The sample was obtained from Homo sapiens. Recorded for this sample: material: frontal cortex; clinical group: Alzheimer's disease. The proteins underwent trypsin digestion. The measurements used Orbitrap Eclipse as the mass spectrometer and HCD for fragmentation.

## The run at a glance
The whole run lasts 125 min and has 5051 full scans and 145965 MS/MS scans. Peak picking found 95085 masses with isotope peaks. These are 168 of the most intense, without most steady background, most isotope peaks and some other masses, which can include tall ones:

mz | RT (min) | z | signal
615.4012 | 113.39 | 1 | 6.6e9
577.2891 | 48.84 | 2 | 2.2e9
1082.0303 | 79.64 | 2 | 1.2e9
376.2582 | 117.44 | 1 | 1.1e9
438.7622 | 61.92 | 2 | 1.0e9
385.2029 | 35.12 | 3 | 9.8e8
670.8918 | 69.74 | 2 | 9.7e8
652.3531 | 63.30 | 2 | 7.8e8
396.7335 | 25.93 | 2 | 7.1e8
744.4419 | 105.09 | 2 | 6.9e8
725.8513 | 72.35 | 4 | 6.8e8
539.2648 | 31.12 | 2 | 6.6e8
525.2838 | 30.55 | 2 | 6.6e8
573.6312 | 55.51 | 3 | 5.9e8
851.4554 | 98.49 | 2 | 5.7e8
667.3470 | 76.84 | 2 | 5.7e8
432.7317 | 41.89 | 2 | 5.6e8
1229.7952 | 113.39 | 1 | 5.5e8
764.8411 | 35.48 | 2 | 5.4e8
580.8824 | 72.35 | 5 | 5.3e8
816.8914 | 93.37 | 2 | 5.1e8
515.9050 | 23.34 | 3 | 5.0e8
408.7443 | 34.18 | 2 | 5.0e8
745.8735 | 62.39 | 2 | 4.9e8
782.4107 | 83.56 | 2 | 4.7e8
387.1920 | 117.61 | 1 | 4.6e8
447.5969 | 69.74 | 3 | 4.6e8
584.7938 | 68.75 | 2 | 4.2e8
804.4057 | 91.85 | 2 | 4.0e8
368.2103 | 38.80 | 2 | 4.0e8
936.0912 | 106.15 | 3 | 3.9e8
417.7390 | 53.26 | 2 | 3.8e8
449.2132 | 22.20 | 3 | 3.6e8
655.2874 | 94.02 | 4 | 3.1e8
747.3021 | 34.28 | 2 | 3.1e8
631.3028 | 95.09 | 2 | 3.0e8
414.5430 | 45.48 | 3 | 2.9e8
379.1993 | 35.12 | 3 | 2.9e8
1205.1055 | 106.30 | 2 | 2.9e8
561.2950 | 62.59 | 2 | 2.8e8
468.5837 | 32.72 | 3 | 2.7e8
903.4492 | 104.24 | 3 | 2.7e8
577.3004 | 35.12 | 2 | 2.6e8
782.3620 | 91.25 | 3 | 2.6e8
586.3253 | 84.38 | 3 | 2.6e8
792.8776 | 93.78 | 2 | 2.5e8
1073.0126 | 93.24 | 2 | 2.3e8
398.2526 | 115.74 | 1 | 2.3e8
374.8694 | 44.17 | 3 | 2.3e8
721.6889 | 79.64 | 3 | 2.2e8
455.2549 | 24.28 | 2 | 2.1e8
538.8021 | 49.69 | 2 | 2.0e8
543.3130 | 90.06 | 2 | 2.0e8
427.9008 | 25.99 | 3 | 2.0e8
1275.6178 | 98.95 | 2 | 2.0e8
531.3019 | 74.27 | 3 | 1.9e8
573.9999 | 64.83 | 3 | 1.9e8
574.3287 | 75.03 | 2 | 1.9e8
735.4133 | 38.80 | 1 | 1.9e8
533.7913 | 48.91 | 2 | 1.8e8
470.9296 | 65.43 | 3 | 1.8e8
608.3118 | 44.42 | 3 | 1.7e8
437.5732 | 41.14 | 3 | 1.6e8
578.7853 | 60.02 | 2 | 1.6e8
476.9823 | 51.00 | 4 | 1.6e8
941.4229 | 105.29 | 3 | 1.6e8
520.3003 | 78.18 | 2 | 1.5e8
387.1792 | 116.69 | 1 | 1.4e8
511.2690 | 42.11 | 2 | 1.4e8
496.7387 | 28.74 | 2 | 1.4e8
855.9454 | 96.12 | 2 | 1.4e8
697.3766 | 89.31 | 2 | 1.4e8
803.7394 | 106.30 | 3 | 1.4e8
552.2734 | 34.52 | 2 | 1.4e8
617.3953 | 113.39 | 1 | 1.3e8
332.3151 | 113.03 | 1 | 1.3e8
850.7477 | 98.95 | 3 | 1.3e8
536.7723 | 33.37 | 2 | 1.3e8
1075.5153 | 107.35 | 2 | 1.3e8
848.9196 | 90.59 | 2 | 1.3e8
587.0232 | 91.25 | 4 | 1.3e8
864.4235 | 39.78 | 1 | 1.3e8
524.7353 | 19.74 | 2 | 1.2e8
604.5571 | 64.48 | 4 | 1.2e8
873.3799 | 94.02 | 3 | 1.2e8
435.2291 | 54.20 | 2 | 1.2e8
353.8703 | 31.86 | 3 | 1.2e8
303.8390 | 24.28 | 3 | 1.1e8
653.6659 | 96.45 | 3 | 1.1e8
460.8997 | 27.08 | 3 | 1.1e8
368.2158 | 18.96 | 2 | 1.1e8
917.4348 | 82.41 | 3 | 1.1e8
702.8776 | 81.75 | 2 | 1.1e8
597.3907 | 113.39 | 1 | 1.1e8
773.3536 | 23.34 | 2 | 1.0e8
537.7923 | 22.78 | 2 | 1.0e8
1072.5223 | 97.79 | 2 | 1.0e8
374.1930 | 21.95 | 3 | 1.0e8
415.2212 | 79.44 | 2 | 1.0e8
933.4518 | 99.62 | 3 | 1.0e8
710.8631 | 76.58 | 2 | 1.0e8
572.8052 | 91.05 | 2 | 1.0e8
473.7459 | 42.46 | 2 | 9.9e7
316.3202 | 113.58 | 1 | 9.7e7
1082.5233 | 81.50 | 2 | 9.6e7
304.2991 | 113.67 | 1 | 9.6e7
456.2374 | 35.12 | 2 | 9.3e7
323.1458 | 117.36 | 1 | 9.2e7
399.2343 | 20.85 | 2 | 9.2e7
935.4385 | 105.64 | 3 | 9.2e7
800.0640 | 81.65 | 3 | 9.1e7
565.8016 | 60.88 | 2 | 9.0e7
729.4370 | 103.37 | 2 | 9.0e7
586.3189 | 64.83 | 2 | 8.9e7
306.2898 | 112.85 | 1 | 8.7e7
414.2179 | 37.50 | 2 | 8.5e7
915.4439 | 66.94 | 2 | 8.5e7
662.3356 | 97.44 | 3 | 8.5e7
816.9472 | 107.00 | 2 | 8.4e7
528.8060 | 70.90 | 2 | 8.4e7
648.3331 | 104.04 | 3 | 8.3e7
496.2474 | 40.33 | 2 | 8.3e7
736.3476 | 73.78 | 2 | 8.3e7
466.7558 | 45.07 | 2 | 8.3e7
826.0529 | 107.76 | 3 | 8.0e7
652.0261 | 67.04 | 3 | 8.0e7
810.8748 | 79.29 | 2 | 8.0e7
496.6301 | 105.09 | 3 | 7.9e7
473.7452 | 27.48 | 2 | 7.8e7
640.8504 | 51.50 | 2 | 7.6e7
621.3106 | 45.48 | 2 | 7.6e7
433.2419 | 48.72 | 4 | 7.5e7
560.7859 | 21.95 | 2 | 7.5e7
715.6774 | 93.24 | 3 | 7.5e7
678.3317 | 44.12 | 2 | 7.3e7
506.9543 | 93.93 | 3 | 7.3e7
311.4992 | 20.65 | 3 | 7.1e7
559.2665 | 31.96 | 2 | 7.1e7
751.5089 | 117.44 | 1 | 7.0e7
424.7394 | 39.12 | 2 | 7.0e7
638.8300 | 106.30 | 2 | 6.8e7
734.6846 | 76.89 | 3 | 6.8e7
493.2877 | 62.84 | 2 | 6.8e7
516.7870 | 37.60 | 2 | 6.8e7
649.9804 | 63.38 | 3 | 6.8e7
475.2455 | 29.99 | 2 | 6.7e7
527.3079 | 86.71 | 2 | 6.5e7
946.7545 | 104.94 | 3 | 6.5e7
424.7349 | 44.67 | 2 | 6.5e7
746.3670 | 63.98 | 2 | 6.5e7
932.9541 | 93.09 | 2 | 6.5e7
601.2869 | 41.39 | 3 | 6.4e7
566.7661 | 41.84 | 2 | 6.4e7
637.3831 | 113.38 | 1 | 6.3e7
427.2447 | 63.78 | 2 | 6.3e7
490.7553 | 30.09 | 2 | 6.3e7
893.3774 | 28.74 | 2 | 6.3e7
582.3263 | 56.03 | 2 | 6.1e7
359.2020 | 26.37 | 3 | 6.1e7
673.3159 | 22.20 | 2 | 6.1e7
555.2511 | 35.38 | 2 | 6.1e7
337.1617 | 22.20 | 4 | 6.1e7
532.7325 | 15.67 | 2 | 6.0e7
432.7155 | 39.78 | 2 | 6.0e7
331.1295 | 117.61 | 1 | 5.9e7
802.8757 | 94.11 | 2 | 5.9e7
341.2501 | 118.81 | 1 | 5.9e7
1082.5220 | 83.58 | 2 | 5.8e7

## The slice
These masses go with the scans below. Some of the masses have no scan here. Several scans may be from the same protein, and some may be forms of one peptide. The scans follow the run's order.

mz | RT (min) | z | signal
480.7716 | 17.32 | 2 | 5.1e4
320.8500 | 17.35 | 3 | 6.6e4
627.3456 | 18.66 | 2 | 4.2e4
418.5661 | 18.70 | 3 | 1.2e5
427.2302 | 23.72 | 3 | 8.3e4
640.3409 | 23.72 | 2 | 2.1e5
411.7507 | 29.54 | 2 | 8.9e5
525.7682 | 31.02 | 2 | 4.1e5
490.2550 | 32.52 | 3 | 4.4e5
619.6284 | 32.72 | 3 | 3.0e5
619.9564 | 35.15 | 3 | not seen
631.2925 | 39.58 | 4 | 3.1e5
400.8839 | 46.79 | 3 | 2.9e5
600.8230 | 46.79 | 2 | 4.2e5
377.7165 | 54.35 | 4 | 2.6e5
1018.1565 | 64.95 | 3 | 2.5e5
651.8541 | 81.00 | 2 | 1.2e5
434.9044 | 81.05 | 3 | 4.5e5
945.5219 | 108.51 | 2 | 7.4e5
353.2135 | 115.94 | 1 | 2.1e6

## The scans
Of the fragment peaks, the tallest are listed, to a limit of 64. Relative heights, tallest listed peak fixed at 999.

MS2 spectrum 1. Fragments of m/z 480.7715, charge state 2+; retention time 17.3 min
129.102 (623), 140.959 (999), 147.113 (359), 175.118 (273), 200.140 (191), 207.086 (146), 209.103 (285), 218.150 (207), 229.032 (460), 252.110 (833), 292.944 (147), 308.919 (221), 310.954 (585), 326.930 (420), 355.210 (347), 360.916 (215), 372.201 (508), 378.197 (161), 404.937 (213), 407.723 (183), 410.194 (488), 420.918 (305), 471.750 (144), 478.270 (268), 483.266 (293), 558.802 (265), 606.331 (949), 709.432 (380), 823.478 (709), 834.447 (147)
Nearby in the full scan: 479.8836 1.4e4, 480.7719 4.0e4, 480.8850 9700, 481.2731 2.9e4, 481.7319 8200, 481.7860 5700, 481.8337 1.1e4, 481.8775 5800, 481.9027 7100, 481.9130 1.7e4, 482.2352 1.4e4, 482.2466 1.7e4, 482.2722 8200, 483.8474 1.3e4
Annotated peaks:
* 606.331 = b5
* 252.110 = b2
* 823.478 = y7
* 129.102 = y1-H2O
* 372.201 = b6^2
* 709.432 = y6
* 147.113 = y1
* 355.210 = y3
* 483.266 = y4
* 209.103 = internal-HA
* 478.270 = b4
* 218.150 = y2
* 200.140 = y2-H2O
* 407.723 = b7^2
Shortlist:
* HNLIQHAK, very strong
Source protein: Uncharacterized protein C3orf38 (C3orf38, Q5JPI3)

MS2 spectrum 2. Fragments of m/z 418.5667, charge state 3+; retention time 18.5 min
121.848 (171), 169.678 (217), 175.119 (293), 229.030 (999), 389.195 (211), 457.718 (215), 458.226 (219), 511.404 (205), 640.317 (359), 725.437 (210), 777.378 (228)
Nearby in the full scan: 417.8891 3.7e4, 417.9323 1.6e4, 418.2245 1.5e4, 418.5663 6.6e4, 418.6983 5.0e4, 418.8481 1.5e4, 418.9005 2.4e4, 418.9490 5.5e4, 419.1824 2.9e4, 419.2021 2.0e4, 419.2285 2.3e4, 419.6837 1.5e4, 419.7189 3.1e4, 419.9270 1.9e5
Annotated peaks:
* 640.317 = y6
* 175.119 = y1
* 777.378 = y7
* 457.718 = y8^2
* 389.195 = y7^2
Shortlist:
* ILIHHGPSHSR, strong
Source protein: Ankyrin repeat and sterile alpha motif domain-containing protein 1B (ANKS1B, Q7Z6G8)

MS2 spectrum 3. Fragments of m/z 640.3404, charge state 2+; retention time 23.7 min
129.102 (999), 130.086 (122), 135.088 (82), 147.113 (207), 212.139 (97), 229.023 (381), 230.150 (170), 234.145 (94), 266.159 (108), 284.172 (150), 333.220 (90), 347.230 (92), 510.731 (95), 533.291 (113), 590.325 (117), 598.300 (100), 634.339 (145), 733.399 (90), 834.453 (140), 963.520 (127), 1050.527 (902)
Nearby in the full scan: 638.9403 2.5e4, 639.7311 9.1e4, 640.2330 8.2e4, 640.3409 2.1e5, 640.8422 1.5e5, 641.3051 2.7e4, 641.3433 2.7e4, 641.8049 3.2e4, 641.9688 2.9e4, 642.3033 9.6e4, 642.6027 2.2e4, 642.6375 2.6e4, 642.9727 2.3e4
Annotated peaks:
* 129.102 = y1-H2O
* 1050.527 = y10
* 147.113 = y1
* 230.150 = b2
* 634.339 = y6
* 834.453 = y8
* 130.086 = y1-NH3
* 533.291 = y5
* 212.139 = b2-H2O
* 234.145 = y2
* 347.230 = y3
* 733.399 = y7
Shortlist:
* TKSETVTGELSK, very strong
Source protein: Ankyrin repeat and sterile alpha motif domain-containing protein 1B (ANKS1B, Q7Z6G8)

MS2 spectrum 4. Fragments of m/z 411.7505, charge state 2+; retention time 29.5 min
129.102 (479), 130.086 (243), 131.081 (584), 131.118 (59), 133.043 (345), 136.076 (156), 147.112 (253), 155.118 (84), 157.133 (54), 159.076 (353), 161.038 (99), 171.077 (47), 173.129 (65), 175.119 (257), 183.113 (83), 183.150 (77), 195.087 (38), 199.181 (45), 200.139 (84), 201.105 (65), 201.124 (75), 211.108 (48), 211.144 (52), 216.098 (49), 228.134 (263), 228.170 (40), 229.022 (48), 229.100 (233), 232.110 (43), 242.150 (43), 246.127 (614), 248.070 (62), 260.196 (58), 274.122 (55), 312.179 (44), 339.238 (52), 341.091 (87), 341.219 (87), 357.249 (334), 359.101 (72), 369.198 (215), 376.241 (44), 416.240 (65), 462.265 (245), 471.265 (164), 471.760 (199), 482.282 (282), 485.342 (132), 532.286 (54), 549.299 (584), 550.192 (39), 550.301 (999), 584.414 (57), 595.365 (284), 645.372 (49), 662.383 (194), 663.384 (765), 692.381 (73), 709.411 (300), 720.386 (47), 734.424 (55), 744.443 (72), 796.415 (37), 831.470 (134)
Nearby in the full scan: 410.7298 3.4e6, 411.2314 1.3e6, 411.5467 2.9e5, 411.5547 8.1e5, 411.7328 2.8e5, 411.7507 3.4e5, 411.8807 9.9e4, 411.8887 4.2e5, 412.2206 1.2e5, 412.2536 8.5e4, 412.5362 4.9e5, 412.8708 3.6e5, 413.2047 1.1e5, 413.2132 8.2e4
Annotated peaks:
* 709.411 = y6
* 595.365 = y5
* 482.282 = y4
* 228.134 = b2
* 175.119 = y1
* 369.198 = y3
* 341.219 = b3
* 200.139 = a2
* 692.381 = y6-NH3
* 211.108 = b2-NH3
* 312.179 = y2
Shortlist:
* INLIGHR, strong
Source protein: Ankyrin repeat and sterile alpha motif domain-containing protein 1B (ANKS1B, Q7Z6G8)

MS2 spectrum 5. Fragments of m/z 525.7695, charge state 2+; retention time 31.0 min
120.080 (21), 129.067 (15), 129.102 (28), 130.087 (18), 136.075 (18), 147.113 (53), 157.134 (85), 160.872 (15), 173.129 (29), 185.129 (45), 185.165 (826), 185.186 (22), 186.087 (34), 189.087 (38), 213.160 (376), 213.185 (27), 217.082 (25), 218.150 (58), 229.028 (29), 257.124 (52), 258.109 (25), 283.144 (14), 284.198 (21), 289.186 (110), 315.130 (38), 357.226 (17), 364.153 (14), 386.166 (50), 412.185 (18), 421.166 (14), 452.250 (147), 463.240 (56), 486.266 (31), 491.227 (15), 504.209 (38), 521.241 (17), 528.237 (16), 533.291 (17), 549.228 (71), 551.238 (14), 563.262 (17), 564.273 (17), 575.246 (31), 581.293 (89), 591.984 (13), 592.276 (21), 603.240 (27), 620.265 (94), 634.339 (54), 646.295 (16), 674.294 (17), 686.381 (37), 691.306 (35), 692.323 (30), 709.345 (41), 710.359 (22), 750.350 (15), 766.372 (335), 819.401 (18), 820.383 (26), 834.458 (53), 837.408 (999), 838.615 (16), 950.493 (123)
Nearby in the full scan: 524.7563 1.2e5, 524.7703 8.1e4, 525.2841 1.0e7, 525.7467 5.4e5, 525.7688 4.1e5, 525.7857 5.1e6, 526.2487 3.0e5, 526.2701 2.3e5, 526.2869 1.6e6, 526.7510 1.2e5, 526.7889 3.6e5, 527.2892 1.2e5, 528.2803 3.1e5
Compared with scan 3, the neutral mass is about 229.14 Da lighter. The peaks in common include that scan's y1, y5, y6 and y8.
Annotated peaks:
* 634.339 = y6
* 834.458 = y8
* 147.113 = y1
* 189.087 = a2
* 129.102 = y1-H2O
* 217.082 = b2
* 130.087 = y1-NH3
* 533.291 = y5
Shortlist:
* SETVTGELSK, strong
Source protein: Ankyrin repeat and sterile alpha motif domain-containing protein 1B (ANKS1B, Q7Z6G8)
Probable co-eluting peptide: VLAGQEYAAK (2+), giving b2 213.160, y2 218.150, b3 284.198, y3 289.186, y4 452.250, y5 581.293, y7 766.372, y8 837.408, y9 950.493

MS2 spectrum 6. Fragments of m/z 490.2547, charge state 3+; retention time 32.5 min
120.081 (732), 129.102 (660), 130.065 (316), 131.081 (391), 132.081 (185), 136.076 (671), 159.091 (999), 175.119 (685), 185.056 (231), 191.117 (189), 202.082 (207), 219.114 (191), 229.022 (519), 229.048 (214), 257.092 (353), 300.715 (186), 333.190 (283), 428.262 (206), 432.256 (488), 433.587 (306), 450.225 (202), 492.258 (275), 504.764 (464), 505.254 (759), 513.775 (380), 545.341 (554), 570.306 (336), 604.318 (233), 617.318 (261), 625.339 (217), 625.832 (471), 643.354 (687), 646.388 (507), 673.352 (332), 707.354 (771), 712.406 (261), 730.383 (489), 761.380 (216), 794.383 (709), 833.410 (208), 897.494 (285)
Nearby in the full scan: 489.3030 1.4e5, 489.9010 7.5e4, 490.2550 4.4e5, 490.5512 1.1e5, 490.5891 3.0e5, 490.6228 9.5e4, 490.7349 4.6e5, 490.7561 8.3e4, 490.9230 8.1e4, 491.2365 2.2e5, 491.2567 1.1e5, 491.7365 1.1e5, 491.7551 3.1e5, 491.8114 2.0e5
Annotated peaks:
* 505.254 = y9-NH3^2
* 175.119 = y1
* 545.341 = y5
* 646.388 = y6
* 432.256 = y4
* 625.832 = y11-NH3^2
* 504.764 = y9-H2O^2
* 513.775 = y9^2
* 570.306 = y10^2
* 897.494 = y8
* 333.190 = y3
* 185.056 = b2-NH3
* 625.339 = y11-H2O^2
* 202.082 = b2
Shortlist:
* SNQLENHTIVGTR, very strong
Source protein: Ankyrin repeat and sterile alpha motif domain-containing protein 1B (ANKS1B, Q7Z6G8)

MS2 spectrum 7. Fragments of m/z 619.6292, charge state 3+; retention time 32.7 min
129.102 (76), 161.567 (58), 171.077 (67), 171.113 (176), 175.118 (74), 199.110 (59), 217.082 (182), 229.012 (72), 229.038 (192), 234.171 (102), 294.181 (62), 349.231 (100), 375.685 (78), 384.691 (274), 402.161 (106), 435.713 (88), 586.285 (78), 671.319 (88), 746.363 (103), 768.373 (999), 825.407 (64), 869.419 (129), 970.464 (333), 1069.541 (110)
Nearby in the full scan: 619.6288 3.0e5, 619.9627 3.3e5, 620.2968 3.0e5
Annotated peaks:
* 768.373 = y7
* 970.464 = y9
* 384.691 = y7^2
* 217.082 = b2
* 171.113 = internal-VA
* 869.419 = y8
* 1069.541 = y10
* 402.161 = b4
* 671.319 = y6
* 375.685 = y7-H2O^2
* 175.118 = y1
Shortlist:
* TDNASEVAVTTPGTSNHR, strong
Source protein: Ankyrin repeat and sterile alpha motif domain-containing protein 1B (ANKS1B, Q7Z6G8)

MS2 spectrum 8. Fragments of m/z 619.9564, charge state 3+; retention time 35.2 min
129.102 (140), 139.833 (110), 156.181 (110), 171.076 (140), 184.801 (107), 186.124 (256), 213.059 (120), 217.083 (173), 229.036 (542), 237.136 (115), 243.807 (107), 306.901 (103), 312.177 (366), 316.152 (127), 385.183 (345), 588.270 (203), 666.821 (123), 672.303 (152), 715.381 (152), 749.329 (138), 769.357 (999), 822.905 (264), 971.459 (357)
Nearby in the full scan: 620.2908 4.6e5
Relative to scan 7, the neutral mass is about 0.98 Da heavier. The peaks in common include that scan's b2. Shifted by that mass, divided by the ion's charge: that scan's y6 to 672.303, y7 to 769.357, y7^2 to 385.183, y9 to 971.459.
Annotated peaks:
* 769.357 = y7
* 312.177 = y2
* 971.459 = y9
* 385.183 = y7^2
* 217.083 = b2
* 672.303 = y6
* 316.152 = internal-SEV
Shortlist:
* TDNASEVAVTTPGTSN(deam)HR, strong
Source protein: Ankyrin repeat and sterile alpha motif domain-containing protein 1B (ANKS1B, Q7Z6G8)

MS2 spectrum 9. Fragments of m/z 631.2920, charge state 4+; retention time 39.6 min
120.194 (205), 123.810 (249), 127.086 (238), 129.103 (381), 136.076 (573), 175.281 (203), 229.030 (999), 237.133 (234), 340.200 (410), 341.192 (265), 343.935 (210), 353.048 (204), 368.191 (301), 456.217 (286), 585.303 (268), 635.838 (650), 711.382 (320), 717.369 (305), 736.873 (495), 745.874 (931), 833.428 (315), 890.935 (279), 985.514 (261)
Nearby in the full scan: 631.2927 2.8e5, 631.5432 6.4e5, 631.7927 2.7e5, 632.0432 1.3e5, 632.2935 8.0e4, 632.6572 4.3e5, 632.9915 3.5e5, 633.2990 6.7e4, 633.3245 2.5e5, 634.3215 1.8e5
Annotated peaks:
* 745.874 = y14^2
* 635.838 = y12^2
* 136.076 = imm(Y)
* 736.873 = y14-H2O^2
* 129.103 = y1-H2O
* 711.382 = y7
* 717.369 = y13^2
* 368.191 = b4
* 456.217 = y4
* 585.303 = y11^2
* 341.192 = y3
* 985.514 = y9
* 127.086 = a2
Shortlist:
* GPNVNC(cam)TDSSGYTALHHAALN(deam)GHK, strong
Source protein: Ankyrin repeat and sterile alpha motif domain-containing protein 1B (ANKS1B, Q7Z6G8)

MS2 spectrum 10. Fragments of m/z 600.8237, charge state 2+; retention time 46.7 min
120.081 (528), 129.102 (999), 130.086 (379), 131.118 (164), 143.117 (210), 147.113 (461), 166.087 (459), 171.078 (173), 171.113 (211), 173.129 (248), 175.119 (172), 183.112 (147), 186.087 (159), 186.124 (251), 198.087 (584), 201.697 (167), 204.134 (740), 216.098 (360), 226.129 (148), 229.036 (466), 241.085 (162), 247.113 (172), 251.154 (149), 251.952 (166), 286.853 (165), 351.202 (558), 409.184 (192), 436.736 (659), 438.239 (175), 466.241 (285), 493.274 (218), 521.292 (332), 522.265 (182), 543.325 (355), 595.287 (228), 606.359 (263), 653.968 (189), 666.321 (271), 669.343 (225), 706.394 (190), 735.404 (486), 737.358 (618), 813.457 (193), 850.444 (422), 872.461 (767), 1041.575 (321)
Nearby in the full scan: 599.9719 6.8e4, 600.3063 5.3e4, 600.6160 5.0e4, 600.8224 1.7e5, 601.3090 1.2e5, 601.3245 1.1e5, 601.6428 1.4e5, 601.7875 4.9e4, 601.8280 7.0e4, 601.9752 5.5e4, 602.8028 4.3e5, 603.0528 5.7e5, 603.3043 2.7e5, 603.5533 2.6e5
Annotated peaks:
* 129.102 = y1-H2O
* 872.461 = y8
* 204.134 = y2
* 436.736 = y8^2
* 737.358 = b8
* 198.087 = b3-H2O
* 351.202 = y3
* 120.081 = imm(F)
* 735.404 = y7
* 147.113 = y1
* 850.444 = b9
* 130.086 = y1-NH3
* 216.098 = b3
* 466.241 = b5
* 666.321 = b7
* 606.359 = y6
* 186.124 = y2-H2O
* 595.287 = b6
* 493.274 = y9^2
* 409.184 = internal-HEAA
Shortlist:
* GSALHEAALFGK, very strong
Source protein: Ankyrin repeat and sterile alpha motif domain-containing protein 1B (ANKS1B, Q7Z6G8) (or a close relative)

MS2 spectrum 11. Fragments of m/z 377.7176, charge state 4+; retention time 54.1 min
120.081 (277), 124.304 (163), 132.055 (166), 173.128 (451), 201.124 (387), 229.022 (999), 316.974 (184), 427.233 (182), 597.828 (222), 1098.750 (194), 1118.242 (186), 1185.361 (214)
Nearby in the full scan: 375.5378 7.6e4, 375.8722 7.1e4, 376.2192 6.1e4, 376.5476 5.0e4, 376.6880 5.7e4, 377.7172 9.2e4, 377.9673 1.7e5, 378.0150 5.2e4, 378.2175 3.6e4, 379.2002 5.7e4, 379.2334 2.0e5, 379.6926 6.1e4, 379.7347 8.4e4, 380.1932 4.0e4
Annotated peaks:
* 173.128 = a2
* 201.124 = b2
* 597.828 = y10^2
* 427.233 = y7^2
Shortlist:
* TVLDILKEHPSQK, strong
Source protein: Ankyrin repeat and sterile alpha motif domain-containing protein 1B (ANKS1B, Q7Z6G8)

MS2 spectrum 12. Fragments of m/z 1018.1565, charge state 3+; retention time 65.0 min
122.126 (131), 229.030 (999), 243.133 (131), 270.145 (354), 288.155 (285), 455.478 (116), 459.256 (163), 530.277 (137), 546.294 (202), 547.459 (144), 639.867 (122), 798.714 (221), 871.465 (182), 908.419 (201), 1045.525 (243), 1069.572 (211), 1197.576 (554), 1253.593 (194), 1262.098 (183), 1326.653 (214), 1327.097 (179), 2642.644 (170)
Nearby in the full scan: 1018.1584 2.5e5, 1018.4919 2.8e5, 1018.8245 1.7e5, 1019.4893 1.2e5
Annotated peaks:
* 1197.576 = y22^2
* 270.145 = b3-H2O
* 288.155 = b3
* 1045.525 = y10
* 546.294 = y5
* 1253.593 = y23-NH3^2
* 1262.098 = y23^2
* 871.465 = y8
* 459.256 = y4
* 530.277 = b5
* 243.133 = internal-LE
Shortlist:
* STVLEEPVQEDATQETHISSPVESPSQK, strong
Source protein: Ankyrin repeat and sterile alpha motif domain-containing protein 1B (ANKS1B, Q7Z6G8)

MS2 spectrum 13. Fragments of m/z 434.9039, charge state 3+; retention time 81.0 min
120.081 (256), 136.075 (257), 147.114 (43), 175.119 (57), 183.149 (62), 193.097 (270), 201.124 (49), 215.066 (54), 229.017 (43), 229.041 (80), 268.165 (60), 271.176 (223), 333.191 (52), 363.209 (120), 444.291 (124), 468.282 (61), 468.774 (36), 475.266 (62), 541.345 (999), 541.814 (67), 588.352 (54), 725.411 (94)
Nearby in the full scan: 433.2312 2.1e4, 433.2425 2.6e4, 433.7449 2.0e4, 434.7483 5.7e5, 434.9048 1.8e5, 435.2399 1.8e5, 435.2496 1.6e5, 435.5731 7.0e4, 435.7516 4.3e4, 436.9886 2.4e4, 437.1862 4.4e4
Annotated peaks:
* 193.097 = a2
* 136.075 = imm(Y)
* 120.081 = imm(F)
* 363.209 = y6^2
* 725.411 = y6
* 541.814 = y9^2
* 475.266 = y4
* 468.282 = y8^2
* 588.352 = y5
* 333.191 = y2
* 147.114 = y1
Shortlist:
* GYFPIHLAAWK, very strong
Source protein: Ankyrin repeat and sterile alpha motif domain-containing protein 1B (ANKS1B, Q7Z6G8)

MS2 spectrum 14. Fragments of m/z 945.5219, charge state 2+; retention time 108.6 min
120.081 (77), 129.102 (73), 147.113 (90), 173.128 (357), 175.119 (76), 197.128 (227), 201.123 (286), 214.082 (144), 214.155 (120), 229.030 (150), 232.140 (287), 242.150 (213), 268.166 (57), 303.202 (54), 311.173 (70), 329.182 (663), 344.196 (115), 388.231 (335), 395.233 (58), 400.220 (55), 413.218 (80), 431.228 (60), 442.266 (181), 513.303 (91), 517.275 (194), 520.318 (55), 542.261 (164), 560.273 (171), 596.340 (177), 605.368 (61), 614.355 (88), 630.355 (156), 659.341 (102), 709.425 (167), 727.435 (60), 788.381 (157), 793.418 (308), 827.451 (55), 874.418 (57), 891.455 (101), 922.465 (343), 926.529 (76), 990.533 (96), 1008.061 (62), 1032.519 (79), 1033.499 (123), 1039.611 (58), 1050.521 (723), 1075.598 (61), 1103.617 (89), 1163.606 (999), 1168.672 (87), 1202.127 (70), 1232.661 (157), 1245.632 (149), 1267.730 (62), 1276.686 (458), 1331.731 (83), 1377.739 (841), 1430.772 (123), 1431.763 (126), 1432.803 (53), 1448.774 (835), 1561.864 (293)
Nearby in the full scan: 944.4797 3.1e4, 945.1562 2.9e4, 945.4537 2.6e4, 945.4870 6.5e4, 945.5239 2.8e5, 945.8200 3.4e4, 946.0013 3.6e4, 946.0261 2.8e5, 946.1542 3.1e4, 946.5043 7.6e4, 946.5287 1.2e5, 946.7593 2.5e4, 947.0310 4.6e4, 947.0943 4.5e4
Annotated peaks:
* 1163.606 = y10
* 1377.739 = y12
* 1448.774 = y13
* 1050.521 = y9
* 329.182 = b3
* 1276.686 = y11
* 173.128 = a2
* 922.465 = y8
* 388.231 = y4
* 793.418 = y7
* 1561.864 = y14
* 232.140 = y2
* 201.123 = b2
* 242.150 = internal-LQ
* 517.275 = y5
* 442.266 = b4
* 596.340 = b6-H2O
* 709.425 = b7-H2O
* 630.355 = y6
* 1430.772 = y13-H2O
* 1033.499 = y9-NH3
* 214.155 = internal-LQ-CO
* 513.303 = b5
* 614.355 = b6
* 1032.519 = y9-H2O
* 175.119 = y1
* 311.173 = b3-H2O
* 727.435 = b7
Shortlist:
* SLQIATLLQEYLEGVGR, very strong
Source protein: Ankyrin repeat and sterile alpha motif domain-containing protein 1B (ANKS1B, Q7Z6G8)

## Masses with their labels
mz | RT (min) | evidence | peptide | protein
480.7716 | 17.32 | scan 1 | HNLIQHAK | C3orf38
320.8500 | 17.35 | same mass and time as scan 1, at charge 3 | HNLIQHAK | C3orf38
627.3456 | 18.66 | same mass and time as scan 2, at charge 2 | ILIHHGPSHSR | ANKS1B
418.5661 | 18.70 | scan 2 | ILIHHGPSHSR | ANKS1B
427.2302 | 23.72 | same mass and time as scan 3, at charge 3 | TKSETVTGELSK | ANKS1B
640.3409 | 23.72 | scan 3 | TKSETVTGELSK | ANKS1B
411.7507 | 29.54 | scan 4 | INLIGHR | ANKS1B
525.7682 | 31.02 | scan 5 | SETVTGELSK | ANKS1B
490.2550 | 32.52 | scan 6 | SNQLENHTIVGTR | ANKS1B
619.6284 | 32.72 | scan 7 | TDNASEVAVTTPGTSNHR | ANKS1B
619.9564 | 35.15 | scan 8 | TDNASEVAVTTPGTSN(deam)HR | ANKS1B
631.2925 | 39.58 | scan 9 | GPNVNC(cam)TDSSGYTALHHAALN(deam)GHK | ANKS1B
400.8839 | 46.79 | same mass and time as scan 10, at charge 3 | GSALHEAALFGK | ANKS1B (or a close relative)
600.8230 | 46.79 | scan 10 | GSALHEAALFGK | ANKS1B (or a close relative)
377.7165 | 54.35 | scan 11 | TVLDILKEHPSQK | ANKS1B
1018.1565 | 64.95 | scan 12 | STVLEEPVQEDATQETHISSPVESPSQK | ANKS1B
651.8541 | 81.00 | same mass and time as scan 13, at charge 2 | GYFPIHLAAWK | ANKS1B
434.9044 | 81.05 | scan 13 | GYFPIHLAAWK | ANKS1B
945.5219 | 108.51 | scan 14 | SLQIATLLQEYLEGVGR | ANKS1B
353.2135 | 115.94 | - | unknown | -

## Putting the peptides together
- Scans 2, 3, 4, 5, 6, 7, 8, 9, 10, 11, 12, 13 and 14: 12 peptides of Ankyrin repeat and sterile alpha motif domain-containing protein 1B (ANKS1B, Q7Z6G8). These scans cover residues 49-72, 92-102, 110-120, 227-238, 261-330, 479-496, 678-690 and 930-936 of its 1248 residues. 1 of the peptides could also come from a close relative.